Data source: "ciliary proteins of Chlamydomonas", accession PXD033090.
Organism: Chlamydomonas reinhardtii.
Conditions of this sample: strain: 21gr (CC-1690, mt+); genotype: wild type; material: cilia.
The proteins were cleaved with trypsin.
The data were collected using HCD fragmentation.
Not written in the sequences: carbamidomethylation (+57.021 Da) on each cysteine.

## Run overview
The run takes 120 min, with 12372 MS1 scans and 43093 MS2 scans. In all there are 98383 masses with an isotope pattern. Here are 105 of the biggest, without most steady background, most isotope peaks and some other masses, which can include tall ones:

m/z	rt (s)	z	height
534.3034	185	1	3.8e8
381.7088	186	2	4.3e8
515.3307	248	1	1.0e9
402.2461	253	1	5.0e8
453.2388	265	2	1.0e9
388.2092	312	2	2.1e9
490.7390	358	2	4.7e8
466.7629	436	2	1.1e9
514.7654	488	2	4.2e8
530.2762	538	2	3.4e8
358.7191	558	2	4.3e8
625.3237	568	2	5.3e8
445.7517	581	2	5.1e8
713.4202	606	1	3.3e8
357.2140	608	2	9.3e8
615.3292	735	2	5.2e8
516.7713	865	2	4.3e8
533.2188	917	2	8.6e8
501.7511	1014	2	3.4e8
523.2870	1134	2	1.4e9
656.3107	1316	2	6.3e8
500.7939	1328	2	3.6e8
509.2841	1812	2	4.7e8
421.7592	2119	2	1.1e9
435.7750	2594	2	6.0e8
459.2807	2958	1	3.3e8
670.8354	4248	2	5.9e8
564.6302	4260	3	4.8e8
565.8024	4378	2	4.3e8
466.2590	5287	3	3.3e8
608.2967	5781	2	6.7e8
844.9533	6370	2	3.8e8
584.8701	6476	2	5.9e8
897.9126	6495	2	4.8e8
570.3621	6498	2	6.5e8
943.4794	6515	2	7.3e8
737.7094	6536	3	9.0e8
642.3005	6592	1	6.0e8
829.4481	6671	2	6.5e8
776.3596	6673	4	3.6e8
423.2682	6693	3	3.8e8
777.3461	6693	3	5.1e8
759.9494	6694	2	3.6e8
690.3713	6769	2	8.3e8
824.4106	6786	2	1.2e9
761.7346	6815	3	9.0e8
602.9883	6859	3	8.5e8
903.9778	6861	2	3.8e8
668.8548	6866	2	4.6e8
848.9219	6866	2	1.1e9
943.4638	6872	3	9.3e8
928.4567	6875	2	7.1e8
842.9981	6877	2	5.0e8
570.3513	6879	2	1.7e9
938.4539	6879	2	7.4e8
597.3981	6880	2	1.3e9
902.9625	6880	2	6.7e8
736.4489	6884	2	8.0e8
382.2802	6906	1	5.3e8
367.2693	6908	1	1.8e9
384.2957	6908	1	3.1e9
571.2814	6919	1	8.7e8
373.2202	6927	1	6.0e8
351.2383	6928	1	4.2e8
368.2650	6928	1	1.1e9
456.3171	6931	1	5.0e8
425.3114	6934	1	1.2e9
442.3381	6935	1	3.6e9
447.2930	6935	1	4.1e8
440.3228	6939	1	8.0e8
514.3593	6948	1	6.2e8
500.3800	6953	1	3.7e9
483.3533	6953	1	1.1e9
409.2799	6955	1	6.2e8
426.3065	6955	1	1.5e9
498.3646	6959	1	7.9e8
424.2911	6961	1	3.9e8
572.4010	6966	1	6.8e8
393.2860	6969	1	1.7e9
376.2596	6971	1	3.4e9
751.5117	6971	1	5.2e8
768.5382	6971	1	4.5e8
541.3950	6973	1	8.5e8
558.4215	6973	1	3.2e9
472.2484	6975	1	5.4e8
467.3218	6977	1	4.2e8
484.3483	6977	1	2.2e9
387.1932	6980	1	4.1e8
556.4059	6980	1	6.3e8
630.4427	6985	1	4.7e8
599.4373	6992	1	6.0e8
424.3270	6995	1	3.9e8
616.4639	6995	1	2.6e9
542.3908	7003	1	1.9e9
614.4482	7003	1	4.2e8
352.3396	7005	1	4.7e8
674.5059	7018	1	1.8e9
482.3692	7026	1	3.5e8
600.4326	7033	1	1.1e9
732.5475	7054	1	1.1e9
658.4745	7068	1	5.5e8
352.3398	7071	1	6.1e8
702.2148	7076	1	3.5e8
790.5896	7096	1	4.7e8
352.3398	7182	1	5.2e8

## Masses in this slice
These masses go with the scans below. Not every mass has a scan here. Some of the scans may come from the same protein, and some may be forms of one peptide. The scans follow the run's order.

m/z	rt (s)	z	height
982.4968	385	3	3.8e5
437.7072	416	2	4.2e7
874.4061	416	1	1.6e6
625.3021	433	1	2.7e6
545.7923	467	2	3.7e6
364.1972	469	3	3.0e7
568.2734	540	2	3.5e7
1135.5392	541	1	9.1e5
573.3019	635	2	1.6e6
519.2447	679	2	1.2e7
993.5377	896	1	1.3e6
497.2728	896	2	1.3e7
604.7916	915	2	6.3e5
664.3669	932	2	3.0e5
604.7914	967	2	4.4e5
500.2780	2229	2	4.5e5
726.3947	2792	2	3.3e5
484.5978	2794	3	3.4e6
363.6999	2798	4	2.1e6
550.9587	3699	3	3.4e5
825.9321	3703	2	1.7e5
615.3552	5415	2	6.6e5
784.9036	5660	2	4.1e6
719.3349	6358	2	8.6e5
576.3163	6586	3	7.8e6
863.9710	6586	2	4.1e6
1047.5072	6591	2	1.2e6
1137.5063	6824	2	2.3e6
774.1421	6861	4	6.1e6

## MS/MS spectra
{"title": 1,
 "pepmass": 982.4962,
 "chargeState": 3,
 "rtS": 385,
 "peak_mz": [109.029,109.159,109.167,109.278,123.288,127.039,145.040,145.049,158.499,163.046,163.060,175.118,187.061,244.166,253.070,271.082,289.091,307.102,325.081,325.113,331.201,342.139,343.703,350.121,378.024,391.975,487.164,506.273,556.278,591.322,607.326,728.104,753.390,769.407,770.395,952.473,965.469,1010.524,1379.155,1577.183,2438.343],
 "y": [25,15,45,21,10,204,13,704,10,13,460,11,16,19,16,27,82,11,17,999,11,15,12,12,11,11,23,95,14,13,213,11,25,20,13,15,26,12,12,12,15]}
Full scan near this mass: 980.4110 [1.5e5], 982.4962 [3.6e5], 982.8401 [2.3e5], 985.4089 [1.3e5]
Sequences that fit: unidentified

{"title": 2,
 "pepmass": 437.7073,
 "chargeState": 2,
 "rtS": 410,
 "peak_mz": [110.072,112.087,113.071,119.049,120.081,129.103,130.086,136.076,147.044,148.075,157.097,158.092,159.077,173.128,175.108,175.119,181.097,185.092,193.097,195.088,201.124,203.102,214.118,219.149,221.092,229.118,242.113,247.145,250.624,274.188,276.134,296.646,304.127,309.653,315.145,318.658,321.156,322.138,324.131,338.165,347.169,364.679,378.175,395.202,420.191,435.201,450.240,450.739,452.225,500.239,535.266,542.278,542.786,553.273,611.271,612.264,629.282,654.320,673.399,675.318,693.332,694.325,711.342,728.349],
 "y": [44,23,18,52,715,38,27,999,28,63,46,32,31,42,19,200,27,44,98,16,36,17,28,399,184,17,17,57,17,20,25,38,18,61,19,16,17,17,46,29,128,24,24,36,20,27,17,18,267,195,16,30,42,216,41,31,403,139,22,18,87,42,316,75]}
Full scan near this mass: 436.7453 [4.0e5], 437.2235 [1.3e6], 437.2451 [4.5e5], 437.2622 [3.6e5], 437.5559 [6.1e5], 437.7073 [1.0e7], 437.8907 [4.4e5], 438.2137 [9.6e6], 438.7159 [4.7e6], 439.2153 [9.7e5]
Sequences that fit:
* YGTTGGYR: 0.99
Protein: Uncharacterized protein (CHLRE_11g467582v5, A0A2K3D7C7)
Peak annotations:
175.119 y1
395.202 y3
452.225 y4
553.273 y5
654.320 y6
711.342 y7
221.092 b2
322.138 b3
158.092 y1-17
321.156 y2-17
378.175 y3-17
435.201 y4-17
535.266 y5-18
318.658 y6-18^2
693.332 y7-18
347.169 y7-18^2
304.127 b3-18
193.097 a2
159.077 int. GT
175.108 int. TT-28
185.092 int. TT-18
203.102 int. TT
112.087 immonium R-17
136.076 immonium Y

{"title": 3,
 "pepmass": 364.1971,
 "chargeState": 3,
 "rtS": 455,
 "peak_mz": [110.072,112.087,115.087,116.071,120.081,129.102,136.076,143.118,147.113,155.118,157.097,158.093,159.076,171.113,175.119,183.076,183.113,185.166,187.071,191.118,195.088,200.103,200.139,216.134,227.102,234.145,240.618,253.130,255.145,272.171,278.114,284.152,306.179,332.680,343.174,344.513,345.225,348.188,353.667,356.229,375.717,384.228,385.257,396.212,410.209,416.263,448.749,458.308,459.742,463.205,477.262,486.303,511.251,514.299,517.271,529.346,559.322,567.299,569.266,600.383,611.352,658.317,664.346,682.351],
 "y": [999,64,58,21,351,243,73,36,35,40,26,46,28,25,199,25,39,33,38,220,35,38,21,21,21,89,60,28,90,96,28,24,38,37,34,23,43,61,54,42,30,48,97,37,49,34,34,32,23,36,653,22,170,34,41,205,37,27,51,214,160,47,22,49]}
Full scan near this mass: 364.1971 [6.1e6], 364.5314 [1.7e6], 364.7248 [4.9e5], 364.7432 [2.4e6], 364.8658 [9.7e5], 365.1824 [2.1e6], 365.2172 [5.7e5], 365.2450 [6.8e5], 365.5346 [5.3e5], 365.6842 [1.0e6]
Sequences that fit:
* HGERPELPR: 0.99
Protein: Uncharacterized protein (CHLRE_11g467582v5, A0A2K3D7C7)
Peak annotations:
175.119 y1
272.171 y2
385.257 y3
514.299 y4
611.352 y5
306.179 y5^2
384.228 y6^2
448.749 y7^2
477.262 y8^2
195.088 b2
240.618 b4^2
353.667 b6^2
410.209 b7^2
158.093 y1-17
255.145 y2-17
375.717 y6-17^2
463.205 b4-17
159.076 int. GE-28
187.071 int. GE
227.102 int. PE
343.174 int. GER
110.072 immonium H
112.087 immonium R-17

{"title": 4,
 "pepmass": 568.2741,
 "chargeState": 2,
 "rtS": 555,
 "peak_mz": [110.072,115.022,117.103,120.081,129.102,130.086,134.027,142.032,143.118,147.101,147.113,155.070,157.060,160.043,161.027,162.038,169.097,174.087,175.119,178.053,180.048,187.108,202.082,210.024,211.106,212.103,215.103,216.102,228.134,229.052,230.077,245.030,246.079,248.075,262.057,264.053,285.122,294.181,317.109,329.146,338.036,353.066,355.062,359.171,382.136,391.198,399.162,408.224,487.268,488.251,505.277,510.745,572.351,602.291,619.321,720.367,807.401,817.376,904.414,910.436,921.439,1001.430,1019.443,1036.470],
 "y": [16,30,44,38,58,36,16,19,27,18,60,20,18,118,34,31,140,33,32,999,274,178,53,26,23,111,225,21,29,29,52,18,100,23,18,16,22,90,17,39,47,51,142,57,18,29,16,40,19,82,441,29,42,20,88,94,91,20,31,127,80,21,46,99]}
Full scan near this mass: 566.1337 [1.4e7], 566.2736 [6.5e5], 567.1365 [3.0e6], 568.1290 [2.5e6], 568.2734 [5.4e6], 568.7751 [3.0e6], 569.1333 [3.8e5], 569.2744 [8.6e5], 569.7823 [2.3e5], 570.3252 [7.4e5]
Sequences that fit:
* VDNSTNPNFK: 0.99
Protein: Uncharacterized protein (CHLRE_11g467582v5, A0A2K3D7C7)
Peak annotations:
147.113 y1
294.181 y2
408.224 y3
505.277 y4
619.321 y5
720.367 y6
807.401 y7
921.439 y8
1036.470 y9
215.103 b2
329.146 b3
129.102 y1-18
130.086 y1-17
391.198 y3-17
487.268 y4-18
488.251 y4-17
602.291 y5-17
904.414 y8-17
1019.443 y9-17
187.108 a2
317.109 int. DNS
359.171 int. PNF
120.081 immonium F

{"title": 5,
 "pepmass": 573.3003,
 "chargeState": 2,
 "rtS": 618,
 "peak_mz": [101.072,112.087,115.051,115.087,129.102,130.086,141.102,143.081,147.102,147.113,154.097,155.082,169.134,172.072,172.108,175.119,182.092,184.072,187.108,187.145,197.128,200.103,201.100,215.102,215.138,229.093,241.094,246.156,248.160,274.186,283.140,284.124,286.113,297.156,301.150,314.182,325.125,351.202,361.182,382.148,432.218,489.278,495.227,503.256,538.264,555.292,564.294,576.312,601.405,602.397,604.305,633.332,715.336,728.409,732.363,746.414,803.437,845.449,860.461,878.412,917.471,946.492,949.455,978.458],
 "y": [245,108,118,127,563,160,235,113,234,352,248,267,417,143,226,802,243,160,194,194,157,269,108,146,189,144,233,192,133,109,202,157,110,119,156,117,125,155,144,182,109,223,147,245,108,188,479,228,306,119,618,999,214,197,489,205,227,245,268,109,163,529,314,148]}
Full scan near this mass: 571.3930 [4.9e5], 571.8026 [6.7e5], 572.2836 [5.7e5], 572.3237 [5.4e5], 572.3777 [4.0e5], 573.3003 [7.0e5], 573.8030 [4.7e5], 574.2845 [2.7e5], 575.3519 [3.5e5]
Sequences that fit:
* QATLQTAAGER: 0.99
Protein: EF-hand domain-containing protein (CHLRE_03g203457v5, A0A2K3DZR1)
Peak annotations:
175.119 y1
361.182 y3
432.218 y4
503.256 y5
604.305 y6
732.363 y7
845.449 y8
946.492 y9
200.103 b2
301.150 b3
715.336 y7-17
182.092 b2-18
283.140 b3-18
284.124 b3-17
101.072 a1
172.108 a2
564.294 parent-18^2
112.087 immonium R-17

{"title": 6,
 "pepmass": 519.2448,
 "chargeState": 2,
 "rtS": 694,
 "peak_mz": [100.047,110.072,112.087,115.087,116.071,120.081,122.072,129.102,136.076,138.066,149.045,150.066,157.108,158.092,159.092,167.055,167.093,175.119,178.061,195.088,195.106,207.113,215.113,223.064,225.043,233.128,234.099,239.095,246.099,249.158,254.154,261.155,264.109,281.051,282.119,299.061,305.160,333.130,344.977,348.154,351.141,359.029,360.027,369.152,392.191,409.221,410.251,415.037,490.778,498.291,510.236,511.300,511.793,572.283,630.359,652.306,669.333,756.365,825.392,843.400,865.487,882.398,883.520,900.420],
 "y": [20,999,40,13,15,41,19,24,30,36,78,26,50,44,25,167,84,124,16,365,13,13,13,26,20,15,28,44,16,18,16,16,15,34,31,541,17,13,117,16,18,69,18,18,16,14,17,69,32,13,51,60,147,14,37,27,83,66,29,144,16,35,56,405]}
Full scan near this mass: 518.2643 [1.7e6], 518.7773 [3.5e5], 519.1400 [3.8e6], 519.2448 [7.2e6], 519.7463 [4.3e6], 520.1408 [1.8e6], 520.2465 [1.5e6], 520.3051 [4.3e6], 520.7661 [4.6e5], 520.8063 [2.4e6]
Sequences that fit:
* HGSSPYSFR: 0.99
Protein: Uncharacterized protein (CHLRE_11g467582v5, A0A2K3D7C7)
Peak annotations:
175.119 y1
409.221 y3
572.283 y4
669.333 y5
756.365 y6
843.400 y7
900.420 y8
195.088 b2
282.119 b3
369.152 b4
157.108 y1-18
158.092 y1-17
305.160 y2-17
392.191 y3-17
652.306 y5-17
825.392 y7-18
264.109 b3-18
351.141 b4-18
167.093 a2
510.236 parent-18^2
348.154 int. SPY
110.072 immonium H
112.087 immonium R-17
120.081 immonium F
136.076 immonium Y

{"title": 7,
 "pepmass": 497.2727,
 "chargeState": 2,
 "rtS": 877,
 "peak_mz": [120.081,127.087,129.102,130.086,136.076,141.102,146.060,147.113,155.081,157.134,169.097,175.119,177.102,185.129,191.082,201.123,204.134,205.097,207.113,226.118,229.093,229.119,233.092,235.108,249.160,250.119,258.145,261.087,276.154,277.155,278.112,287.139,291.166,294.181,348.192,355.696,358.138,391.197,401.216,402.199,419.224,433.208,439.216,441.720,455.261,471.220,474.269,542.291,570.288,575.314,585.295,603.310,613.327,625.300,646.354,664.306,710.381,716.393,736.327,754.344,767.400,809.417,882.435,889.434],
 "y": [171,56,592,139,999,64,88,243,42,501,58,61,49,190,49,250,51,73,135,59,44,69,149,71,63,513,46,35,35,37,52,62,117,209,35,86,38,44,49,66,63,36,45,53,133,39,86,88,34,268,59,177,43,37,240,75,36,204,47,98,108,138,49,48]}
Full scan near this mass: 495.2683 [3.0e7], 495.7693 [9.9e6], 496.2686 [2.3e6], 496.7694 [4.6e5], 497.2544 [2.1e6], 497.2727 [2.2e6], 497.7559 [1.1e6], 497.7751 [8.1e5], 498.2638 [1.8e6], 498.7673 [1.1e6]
Sequences that fit:
* ALYAGVQSGK: 0.99
Protein: GPR1/FUN34/yaaH family protein (CHLRE_17g700750v5, A8IQG4)
Peak annotations:
147.113 y1
204.134 y2
291.166 y3
646.354 y7
809.417 y8
185.129 b2
348.192 b3
419.224 b4
575.314 b6
129.102 y1-18
130.086 y1-17
402.199 y4-17
401.216 b4-18
157.134 a2
391.197 int. YAGV
136.076 immonium Y
Further peaks fit a co-eluting peptide: IKEWYEK (2+, m/z 498.26): y2 276.154, y3 439.216, y4 625.300, y5 754.344, y6 882.435

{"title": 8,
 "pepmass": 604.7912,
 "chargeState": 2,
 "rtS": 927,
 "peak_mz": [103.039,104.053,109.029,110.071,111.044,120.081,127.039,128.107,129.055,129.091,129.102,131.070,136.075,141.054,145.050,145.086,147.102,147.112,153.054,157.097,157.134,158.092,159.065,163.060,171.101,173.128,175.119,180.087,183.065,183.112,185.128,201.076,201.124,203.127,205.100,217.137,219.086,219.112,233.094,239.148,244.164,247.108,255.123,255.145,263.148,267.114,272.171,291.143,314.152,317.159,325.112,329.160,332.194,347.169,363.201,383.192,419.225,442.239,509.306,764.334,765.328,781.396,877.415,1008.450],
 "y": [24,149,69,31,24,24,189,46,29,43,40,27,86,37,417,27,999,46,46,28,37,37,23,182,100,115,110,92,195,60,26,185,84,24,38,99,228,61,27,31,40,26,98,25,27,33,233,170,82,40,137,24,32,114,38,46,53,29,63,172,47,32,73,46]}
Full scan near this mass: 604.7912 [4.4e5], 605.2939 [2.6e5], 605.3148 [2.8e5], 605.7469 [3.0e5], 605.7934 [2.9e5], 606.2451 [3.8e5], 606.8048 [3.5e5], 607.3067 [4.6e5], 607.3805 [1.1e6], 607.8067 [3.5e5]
Sequences that fit:
* VTMICNASGGAK: 0.90
Protein: ATP-dependent (S)-NAD(P)H-hydrate dehydratase (CHLRE_06g250500v5, A0A2K3DLX4)
Peak annotations:
147.112 y1
332.194 y4
419.225 y5
764.334 y8
877.415 y9
1008.450 y10
201.124 b2
129.102 y1-18
183.112 b2-18
314.152 b3-18
173.128 a2
104.053 immonium M

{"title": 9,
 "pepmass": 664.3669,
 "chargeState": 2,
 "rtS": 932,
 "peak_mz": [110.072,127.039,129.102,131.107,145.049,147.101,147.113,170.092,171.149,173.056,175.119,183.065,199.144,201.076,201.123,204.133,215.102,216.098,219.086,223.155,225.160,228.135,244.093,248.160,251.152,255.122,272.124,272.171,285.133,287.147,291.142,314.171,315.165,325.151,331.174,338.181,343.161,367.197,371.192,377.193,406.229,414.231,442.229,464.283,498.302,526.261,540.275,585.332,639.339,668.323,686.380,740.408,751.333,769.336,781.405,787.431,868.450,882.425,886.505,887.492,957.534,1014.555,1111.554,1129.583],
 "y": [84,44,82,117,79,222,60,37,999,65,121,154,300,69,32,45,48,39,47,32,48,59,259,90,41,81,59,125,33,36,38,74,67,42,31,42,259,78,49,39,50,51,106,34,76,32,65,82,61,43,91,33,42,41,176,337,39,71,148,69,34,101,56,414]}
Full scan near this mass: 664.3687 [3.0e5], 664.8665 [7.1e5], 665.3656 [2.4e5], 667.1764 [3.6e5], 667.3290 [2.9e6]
Sequences that fit: unidentified

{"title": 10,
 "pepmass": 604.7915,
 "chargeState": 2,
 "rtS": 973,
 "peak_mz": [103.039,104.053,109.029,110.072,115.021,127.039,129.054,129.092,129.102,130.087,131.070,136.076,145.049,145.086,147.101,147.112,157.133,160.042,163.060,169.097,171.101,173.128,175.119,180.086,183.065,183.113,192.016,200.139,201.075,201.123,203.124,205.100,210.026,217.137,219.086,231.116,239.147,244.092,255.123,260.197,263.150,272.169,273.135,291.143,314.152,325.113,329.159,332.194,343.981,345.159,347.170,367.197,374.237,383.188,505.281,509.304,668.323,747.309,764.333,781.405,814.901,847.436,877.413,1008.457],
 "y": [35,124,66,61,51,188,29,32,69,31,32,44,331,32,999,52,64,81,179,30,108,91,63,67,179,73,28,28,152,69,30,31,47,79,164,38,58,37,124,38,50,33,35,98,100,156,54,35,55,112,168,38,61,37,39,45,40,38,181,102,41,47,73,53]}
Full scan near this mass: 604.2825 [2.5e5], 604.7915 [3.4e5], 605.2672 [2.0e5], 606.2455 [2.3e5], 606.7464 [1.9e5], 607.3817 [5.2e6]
Same precursor as scan 8. Recurring here: scan 8's b2, y1, y4, y8, y9 and y10.
Sequences that fit:
* VTMICNASGGAK: 0.90
Protein: ATP-dependent (S)-NAD(P)H-hydrate dehydratase (CHLRE_06g250500v5, A0A2K3DLX4)
Peak annotations:
147.112 y1
332.194 y4
764.333 y8
877.413 y9
1008.457 y10
201.123 b2
129.102 y1-18
130.087 y1-17
200.139 y2-18
747.309 y8-17
183.113 b2-18
314.152 b3-18
173.128 a2
104.053 immonium M

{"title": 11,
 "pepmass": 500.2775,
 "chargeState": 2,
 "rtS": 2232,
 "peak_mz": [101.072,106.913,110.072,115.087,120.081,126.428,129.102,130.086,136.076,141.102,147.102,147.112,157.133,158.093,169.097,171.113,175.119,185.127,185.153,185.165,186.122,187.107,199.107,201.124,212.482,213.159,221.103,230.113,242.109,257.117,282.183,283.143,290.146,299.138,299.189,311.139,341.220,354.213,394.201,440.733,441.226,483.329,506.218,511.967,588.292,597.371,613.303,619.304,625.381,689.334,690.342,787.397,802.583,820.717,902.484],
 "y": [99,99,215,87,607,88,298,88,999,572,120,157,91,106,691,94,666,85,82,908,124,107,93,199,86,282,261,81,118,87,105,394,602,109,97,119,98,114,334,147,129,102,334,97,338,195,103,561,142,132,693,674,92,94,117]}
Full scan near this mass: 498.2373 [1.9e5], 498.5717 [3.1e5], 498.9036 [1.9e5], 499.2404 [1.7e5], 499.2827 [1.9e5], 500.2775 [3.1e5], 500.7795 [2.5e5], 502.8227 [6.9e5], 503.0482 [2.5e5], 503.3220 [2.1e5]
Sequences that fit:
* IVPALTDDR: 0.99
Protein: ATP-dependent (S)-NAD(P)H-hydrate dehydratase (CHLRE_06g250500v5, A0A2K3DLX4)
Peak annotations:
175.119 y1
290.146 y2
506.218 y4
619.304 y5
690.342 y6
787.397 y7
394.201 y7^2
213.159 b2
158.093 y1-17
185.165 a2
282.183 int. PAL

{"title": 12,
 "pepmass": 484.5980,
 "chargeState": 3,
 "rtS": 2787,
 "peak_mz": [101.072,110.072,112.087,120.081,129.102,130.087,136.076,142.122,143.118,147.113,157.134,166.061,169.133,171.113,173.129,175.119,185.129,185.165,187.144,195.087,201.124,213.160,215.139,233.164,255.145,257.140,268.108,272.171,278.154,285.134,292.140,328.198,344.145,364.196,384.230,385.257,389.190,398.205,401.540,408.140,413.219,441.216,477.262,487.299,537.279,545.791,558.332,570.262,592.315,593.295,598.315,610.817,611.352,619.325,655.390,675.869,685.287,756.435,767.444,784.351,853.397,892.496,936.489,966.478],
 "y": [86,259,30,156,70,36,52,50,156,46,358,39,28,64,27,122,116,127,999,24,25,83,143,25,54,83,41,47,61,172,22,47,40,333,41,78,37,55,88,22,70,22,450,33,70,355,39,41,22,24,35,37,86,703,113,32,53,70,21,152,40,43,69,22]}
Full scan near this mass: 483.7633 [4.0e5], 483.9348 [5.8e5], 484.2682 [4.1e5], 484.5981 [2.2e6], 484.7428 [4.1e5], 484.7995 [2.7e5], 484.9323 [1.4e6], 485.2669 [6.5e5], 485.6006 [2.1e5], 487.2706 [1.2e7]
Compared with scan 3, the neutral mass is about 361.20 Da heavier. The peaks in common include scan 3's y1, y2, y3, y5, y6^2 and y8^2.
Sequences that fit:
* TIFHGERPELPR: 0.99
Protein: Uncharacterized protein (CHLRE_11g467582v5, A0A2K3D7C7)
Peak annotations:
175.119 y1
272.171 y2
385.257 y3
611.352 y5
384.230 y6^2
477.262 y8^2
545.791 y9^2
364.196 y9^3
619.325 y10^2
413.219 y10^3
675.869 y11^2
215.139 b2
255.145 y2-17
936.489 y8-17
537.279 y9-17^2
610.817 y10-17^2
187.144 a2
195.087 int. HG
257.140 int. FH-28
285.134 int. FH
110.072 immonium H
112.087 immonium R-17
120.081 immonium F

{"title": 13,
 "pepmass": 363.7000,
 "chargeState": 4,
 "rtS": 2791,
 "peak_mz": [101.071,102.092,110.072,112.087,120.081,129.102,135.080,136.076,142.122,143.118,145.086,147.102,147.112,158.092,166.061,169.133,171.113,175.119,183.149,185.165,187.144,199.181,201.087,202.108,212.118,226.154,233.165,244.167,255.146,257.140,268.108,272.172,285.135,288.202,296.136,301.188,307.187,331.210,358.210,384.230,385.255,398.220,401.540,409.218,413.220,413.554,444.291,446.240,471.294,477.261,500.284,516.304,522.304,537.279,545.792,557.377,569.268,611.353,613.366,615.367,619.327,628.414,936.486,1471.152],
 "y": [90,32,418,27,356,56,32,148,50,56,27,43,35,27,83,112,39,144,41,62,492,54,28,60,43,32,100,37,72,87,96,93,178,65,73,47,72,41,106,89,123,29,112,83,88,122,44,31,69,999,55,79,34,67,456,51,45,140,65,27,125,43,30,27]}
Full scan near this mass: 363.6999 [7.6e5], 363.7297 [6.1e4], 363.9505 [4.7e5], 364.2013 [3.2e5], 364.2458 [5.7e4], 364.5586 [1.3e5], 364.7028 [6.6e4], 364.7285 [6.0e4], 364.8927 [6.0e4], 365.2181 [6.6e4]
The same neutral mass as scan 12, in a different charge state and at about the same time. Shared peaks include that scan's y2, y3, y5, y6^2, y8^2, y9^2, y10^2 and y10^3.
Sequences that fit:
* TIFHGERPELPR: 0.99
Protein: Uncharacterized protein (CHLRE_11g467582v5, A0A2K3D7C7)
Peak annotations:
175.119 y1
272.172 y2
385.255 y3
611.353 y5
384.230 y6^2
477.261 y8^2
545.792 y9^2
619.327 y10^2
413.220 y10^3
158.092 y1-17
255.146 y2-17
936.486 y8-17
537.279 y9-17^2
187.144 a2
257.140 int. FH-28
285.135 int. FH
398.220 int. IFH
110.072 immonium H
112.087 immonium R-17
120.081 immonium F
413.554 y10^3 iso1

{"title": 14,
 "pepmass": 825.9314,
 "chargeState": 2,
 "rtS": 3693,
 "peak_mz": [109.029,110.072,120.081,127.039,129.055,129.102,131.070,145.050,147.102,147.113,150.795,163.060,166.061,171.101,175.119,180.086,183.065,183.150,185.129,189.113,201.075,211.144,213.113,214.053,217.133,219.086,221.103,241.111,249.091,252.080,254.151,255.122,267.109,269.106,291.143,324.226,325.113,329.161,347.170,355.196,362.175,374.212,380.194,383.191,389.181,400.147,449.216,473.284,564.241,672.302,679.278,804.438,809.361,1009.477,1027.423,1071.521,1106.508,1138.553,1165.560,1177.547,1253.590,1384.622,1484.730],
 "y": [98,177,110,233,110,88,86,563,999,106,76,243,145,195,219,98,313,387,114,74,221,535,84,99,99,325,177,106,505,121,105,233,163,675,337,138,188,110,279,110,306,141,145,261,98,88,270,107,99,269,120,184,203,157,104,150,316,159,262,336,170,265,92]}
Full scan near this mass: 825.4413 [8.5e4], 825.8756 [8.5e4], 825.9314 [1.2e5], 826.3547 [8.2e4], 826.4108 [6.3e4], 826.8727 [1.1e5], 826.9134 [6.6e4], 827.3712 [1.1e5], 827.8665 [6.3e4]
Sequences that fit:
* LASTLGVSLHGPNNDR: 0.90
Protein: ATP-dependent (S)-NAD(P)H-hydrate dehydratase (CHLRE_06g250500v5, A0A2K3DLX4)
Peak annotations:
175.119 y1
672.302 y6
809.361 y7
1009.477 y9
1165.560 y11
185.129 b2
254.151 b3-18
355.196 b4-18
110.072 immonium H

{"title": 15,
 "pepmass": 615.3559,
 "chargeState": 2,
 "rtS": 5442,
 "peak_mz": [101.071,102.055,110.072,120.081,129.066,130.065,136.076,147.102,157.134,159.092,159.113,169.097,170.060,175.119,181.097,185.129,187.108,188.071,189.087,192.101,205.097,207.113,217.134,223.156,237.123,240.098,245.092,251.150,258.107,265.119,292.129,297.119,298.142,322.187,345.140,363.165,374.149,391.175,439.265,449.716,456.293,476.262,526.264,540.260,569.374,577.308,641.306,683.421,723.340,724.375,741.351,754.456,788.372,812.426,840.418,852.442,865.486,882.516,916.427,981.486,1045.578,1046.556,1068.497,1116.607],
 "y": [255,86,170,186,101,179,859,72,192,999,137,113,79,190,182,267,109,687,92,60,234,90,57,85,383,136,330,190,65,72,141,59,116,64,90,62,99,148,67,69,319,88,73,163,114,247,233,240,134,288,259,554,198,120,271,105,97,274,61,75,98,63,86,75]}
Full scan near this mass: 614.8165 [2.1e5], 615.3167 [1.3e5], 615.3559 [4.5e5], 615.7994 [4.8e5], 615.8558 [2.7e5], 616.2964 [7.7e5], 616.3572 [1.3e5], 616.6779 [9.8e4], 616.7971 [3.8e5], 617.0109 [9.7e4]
Sequences that fit:
* IAYQANLPAIR: 0.99
Protein: Uncharacterized protein (CHLRE_17g734500v5, A8IW47)
Peak annotations:
175.119 y1
456.293 y4
569.374 y5
683.421 y6
754.456 y7
882.516 y8
1045.578 y9
1116.607 y10
185.129 b2
439.265 y4-17
865.486 y8-17
157.134 a2
363.165 int. AYQ
101.071 immonium Q
136.076 immonium Y

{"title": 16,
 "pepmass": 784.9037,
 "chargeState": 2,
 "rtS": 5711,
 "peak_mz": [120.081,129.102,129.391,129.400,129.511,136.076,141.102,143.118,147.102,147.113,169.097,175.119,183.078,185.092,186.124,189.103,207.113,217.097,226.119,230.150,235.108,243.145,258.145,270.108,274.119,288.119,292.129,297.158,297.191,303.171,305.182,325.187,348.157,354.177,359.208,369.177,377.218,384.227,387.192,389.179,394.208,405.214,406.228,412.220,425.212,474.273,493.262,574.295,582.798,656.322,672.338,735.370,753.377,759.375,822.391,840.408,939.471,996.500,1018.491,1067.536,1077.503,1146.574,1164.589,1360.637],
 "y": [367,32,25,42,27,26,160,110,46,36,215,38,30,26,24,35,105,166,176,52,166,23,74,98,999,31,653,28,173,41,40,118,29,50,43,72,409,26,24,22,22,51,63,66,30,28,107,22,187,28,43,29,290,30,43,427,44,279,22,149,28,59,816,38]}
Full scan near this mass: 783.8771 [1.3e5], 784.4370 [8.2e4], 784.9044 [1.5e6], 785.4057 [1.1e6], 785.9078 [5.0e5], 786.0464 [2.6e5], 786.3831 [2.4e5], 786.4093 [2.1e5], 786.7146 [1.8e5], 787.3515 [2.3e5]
Sequences that fit:
* FSGLPAGVSPYSTGTK: 0.99
Protein: Uncharacterized protein (CHLRE_11g467582v5, A0A2K3D7C7)
Peak annotations:
147.113 y1
305.182 y3
406.228 y4
493.262 y5
656.322 y6
753.377 y7
840.408 y8
939.471 y9
996.500 y10
1067.536 y11
1164.589 y12
582.798 y12^2
235.108 b2
292.129 b3
405.214 b4
129.102 y1-18
230.150 y2-18
735.370 y7-18
822.391 y8-18
1146.574 y12-18
217.097 b2-18
274.119 b3-18
207.113 a2
377.218 a4
141.102 int. PA-28
169.097 int. PA
185.092 int. SP
226.119 int. PAG
258.145 int. SGL
325.187 int. PAGV
348.157 int. SPY
412.220 int. PAGVS
120.081 immonium F
136.076 immonium Y

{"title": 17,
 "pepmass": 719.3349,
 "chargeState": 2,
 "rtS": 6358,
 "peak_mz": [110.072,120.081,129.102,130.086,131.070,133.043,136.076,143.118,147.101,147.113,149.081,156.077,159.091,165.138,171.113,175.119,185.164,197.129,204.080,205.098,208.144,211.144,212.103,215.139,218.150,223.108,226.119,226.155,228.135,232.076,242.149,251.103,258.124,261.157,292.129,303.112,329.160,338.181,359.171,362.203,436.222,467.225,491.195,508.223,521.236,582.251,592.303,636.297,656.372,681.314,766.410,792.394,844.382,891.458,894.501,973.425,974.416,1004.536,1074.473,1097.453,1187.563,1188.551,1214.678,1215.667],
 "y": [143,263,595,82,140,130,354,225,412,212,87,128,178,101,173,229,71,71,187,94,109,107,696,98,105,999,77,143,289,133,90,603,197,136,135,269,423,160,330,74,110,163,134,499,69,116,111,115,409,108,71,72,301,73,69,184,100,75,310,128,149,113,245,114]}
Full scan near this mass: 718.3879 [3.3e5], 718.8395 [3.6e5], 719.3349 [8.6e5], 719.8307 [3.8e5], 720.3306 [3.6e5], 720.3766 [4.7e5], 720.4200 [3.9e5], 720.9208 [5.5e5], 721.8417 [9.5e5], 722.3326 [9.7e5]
Sequences that fit:
* SYLTEYVDEYR: 0.99
Protein: Uncharacterized protein (CHLRE_11g467582v5, A0A2K3D7C7)
Peak annotations:
175.119 y1
338.181 y2
467.225 y3
582.251 y4
681.314 y5
844.382 y6
973.425 y7
1074.473 y8
1187.563 y9
251.103 b2
223.108 a2
136.076 immonium Y

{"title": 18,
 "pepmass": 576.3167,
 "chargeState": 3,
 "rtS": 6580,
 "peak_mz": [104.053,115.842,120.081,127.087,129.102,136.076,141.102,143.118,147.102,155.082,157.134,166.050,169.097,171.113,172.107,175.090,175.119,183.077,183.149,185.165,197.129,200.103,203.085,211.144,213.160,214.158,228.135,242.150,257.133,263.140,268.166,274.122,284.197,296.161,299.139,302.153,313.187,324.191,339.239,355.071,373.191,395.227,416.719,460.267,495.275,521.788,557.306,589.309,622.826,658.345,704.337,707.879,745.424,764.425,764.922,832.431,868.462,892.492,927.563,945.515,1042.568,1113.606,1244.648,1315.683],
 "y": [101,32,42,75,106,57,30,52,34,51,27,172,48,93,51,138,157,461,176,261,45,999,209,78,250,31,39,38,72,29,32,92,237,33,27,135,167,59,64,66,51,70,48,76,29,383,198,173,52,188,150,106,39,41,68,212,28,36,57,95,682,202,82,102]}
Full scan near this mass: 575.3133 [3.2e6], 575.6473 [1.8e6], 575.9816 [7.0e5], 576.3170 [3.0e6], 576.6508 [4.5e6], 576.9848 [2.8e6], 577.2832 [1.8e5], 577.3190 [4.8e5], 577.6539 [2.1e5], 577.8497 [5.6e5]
Sequences that fit:
* AQLVAMAPIKDEWVR: 0.99
Protein: GPR1/FUN34/yaaH family protein (CHLRE_17g700750v5, A8IQG4)
Peak annotations:
175.119 y1
460.267 y3
589.309 y4
704.337 y5
832.431 y6
416.719 y6^2
945.515 y7
1042.568 y8
521.788 y8^2
1113.606 y9
557.306 y9^2
1244.648 y10
622.826 y10^2
1315.683 y11
658.345 y11^2
707.879 y12^2
764.425 y13^2
200.103 b2
313.187 b3
183.077 b2-17
296.161 b3-17
395.227 b4-17
172.107 a2
141.102 int. AP-28
143.118 int. VA-28
169.097 int. AP
171.113 int. VA
175.090 int. AM-28
183.149 int. PI-28
185.165 int. LV-28
203.085 int. AM
211.144 int. PI
213.160 int. LV
242.150 int. QL
274.122 int. AMA
284.197 int. LVA
302.153 int. VAM
339.239 int. PIK
373.191 int. VAMA
104.053 immonium M
764.922 y13^2 iso1

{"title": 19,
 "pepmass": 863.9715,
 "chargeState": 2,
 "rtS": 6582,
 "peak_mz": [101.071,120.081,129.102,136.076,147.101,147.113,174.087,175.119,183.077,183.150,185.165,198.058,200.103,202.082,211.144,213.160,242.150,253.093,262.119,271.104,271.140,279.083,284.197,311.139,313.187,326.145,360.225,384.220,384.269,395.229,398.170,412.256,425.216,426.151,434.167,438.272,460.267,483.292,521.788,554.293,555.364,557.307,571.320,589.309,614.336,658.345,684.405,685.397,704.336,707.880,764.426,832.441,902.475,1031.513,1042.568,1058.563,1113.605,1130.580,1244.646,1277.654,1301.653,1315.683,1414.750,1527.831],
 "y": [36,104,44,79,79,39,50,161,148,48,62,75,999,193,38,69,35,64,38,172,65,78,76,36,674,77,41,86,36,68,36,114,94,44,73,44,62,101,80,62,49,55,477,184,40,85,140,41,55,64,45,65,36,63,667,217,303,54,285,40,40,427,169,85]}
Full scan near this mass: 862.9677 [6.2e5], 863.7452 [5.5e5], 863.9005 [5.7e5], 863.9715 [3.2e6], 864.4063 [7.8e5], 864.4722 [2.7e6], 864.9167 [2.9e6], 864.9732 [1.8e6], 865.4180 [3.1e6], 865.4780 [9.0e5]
Same neutral mass as scan 18, in a different charge state and at about the same time. The peaks in common include scan 18's y8^2, y9, y9^2, y10, y11, y11^2, y12^2 and y13^2.
Sequences that fit:
* AQLVAMAPIKDEWVR: 0.99
Protein: GPR1/FUN34/yaaH family protein (CHLRE_17g700750v5, A8IQG4)
Peak annotations:
175.119 y1
460.267 y3
589.309 y4
704.336 y5
1042.568 y8
521.788 y8^2
1113.605 y9
557.307 y9^2
1244.646 y10
1315.683 y11
658.345 y11^2
1414.750 y12
707.880 y12^2
1527.831 y13
764.426 y13^2
200.103 b2
313.187 b3
412.256 b4
483.292 b5
614.336 b6
183.077 b2-17
395.229 b4-17
183.150 int. PI-28
185.165 int. LV-28
211.144 int. PI
213.160 int. LV
242.150 int. QL
284.197 int. LVA
101.071 immonium Q

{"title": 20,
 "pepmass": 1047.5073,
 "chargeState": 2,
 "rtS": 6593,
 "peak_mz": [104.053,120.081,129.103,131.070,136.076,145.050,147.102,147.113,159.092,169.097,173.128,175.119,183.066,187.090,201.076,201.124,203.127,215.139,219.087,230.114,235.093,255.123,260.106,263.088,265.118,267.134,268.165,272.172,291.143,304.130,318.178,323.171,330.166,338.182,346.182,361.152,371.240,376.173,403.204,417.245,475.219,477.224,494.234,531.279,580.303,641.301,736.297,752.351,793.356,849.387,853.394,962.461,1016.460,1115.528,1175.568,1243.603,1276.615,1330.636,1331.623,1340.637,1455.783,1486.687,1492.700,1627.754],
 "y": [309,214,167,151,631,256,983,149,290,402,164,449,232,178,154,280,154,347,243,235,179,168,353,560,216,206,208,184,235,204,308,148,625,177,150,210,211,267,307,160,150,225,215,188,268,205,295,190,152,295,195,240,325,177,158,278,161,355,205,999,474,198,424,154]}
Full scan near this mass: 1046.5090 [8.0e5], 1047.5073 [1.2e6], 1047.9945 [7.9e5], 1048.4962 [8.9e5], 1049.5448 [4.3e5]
Sequences that fit:
* MQTQISETNVILSMDNNR: 0.99
Protein: Keratin, type II cytoskeletal 1 (KRT1, P04264, Homo sapiens) (or a close relative), a common contaminant
Peak annotations:
175.119 y1
403.204 y3
736.297 y6
849.387 y7
962.461 y8
531.279 y9^2
1175.568 y10
1276.615 y11
1492.700 y13
260.106 b2
361.152 b3
104.053 immonium M

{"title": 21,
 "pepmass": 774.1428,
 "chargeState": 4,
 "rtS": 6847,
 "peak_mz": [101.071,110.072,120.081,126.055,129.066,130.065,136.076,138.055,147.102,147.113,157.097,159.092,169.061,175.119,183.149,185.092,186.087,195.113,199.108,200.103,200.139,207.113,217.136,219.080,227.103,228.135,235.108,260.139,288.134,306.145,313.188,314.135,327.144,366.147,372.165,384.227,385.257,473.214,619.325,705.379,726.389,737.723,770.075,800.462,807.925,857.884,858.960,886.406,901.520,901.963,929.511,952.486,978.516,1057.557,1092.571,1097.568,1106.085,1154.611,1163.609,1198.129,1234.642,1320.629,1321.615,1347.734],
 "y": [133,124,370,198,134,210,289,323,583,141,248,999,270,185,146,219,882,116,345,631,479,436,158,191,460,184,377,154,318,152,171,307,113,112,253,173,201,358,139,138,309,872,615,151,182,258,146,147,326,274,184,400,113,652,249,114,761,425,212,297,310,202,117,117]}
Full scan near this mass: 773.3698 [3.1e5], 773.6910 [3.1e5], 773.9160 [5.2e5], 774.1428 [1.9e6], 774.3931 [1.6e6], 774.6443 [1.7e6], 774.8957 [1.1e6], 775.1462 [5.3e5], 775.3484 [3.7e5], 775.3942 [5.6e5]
Against scan 12, this peptide measures about 1641.77 Da heavier. Shared peaks include scan 12's y1, y3, y6^2 and y10^2.
Sequences that fit:
* GQWTPESPPPLTSTYTIFHGERPELPR: 0.99
Protein: Uncharacterized protein (CHLRE_11g467582v5, A0A2K3D7C7)
Peak annotations:
175.119 y1
385.257 y3
384.227 y6^2
619.325 y10^2
726.389 y12^2
807.925 y13^2
901.963 y15^2
952.486 y16^2
1057.557 y18^2
705.379 y18^3
1106.085 y19^2
737.723 y19^3
1154.611 y20^2
770.075 y20^3
1198.129 y21^2
186.087 b2
372.165 b3
473.214 b4
1097.568 y19-17^2
169.061 b2-17
157.097 int. SP-28
185.092 int. SP
195.113 int. PP
199.108 int. TP
227.103 int. PE
260.139 int. WT-28
288.134 int. WT
314.135 int. PES
101.071 immonium Q
110.072 immonium H
120.081 immonium F
136.076 immonium Y
159.092 immonium W

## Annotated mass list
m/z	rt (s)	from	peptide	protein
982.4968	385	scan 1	not assigned	-
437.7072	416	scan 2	YGTTGGYR	Uncharacterized protein (A0A2K3D7C7)
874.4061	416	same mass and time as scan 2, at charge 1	YGTTGGYR	Uncharacterized protein (A0A2K3D7C7)
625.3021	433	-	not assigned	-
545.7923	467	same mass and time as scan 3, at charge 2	HGERPELPR	Uncharacterized protein (A0A2K3D7C7)
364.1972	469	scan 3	HGERPELPR	Uncharacterized protein (A0A2K3D7C7)
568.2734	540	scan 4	VDNSTNPNFK	Uncharacterized protein (A0A2K3D7C7)
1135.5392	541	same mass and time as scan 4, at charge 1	VDNSTNPNFK	Uncharacterized protein (A0A2K3D7C7)
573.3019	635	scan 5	QATLQTAAGER	EF-hand domain-containing protein (A0A2K3DZR1)
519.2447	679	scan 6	HGSSPYSFR	Uncharacterized protein (A0A2K3D7C7)
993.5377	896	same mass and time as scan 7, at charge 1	ALYAGVQSGK	GPR1/FUN34/yaaH family protein (A8IQG4)
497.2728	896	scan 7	ALYAGVQSGK	GPR1/FUN34/yaaH family protein (A8IQG4)
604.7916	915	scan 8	VTMICNASGGAK	ATP-dependent (S)-NAD(P)H-hydrate dehydratase (A0A2K3DLX4)
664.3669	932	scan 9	not assigned	-
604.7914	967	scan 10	VTMICNASGGAK	ATP-dependent (S)-NAD(P)H-hydrate dehydratase (A0A2K3DLX4)
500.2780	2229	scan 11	IVPALTDDR	ATP-dependent (S)-NAD(P)H-hydrate dehydratase (A0A2K3DLX4)
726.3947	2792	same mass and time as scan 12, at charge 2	TIFHGERPELPR	Uncharacterized protein (A0A2K3D7C7)
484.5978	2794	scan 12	TIFHGERPELPR	Uncharacterized protein (A0A2K3D7C7)
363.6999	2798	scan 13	TIFHGERPELPR	Uncharacterized protein (A0A2K3D7C7)
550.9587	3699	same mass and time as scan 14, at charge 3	LASTLGVSLHGPNNDR	ATP-dependent (S)-NAD(P)H-hydrate dehydratase (A0A2K3DLX4)
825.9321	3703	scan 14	LASTLGVSLHGPNNDR	ATP-dependent (S)-NAD(P)H-hydrate dehydratase (A0A2K3DLX4)
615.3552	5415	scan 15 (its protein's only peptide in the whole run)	IAYQANLPAIR	Uncharacterized protein (A8IW47) (rests on one peptide)
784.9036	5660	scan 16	FSGLPAGVSPYSTGTK	Uncharacterized protein (A0A2K3D7C7)
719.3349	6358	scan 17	SYLTEYVDEYR	Uncharacterized protein (A0A2K3D7C7)
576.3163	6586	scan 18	AQLVAMAPIKDEWVR	GPR1/FUN34/yaaH family protein (A8IQG4)
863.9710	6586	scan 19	AQLVAMAPIKDEWVR	GPR1/FUN34/yaaH family protein (A8IQG4)
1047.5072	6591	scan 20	MQTQISETNVILSMDNNR	KRT1 of Homo sapiens (or a close relative), a contaminant
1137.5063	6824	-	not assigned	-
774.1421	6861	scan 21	GQWTPESPPPLTSTYTIFHGERPELPR	Uncharacterized protein (A0A2K3D7C7)

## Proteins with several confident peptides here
- Scans 2, 3, 4, 6, 12, 13, 16, 17 and 21: 8 peptides of Uncharacterized protein (CHLRE_11g467582v5, A0A2K3D7C7). These scans cover residues 14-23, 32-58, 76-84, 102-117, 135-145 and 161-168 of its 189 residues.
- Scans 7, 18 and 19: 2 peptides of GPR1/FUN34/yaaH family protein (CHLRE_17g700750v5, A8IQG4). These scans cover residues 24-38 and 125-134 of its 223 residues.
- Scans 8, 10, 11 and 14: 3 peptides of ATP-dependent (S)-NAD(P)H-hydrate dehydratase (CHLRE_06g250500v5, A0A2K3DLX4). These scans cover residues 46-54, 236-251 and 281-292 of its 418 residues.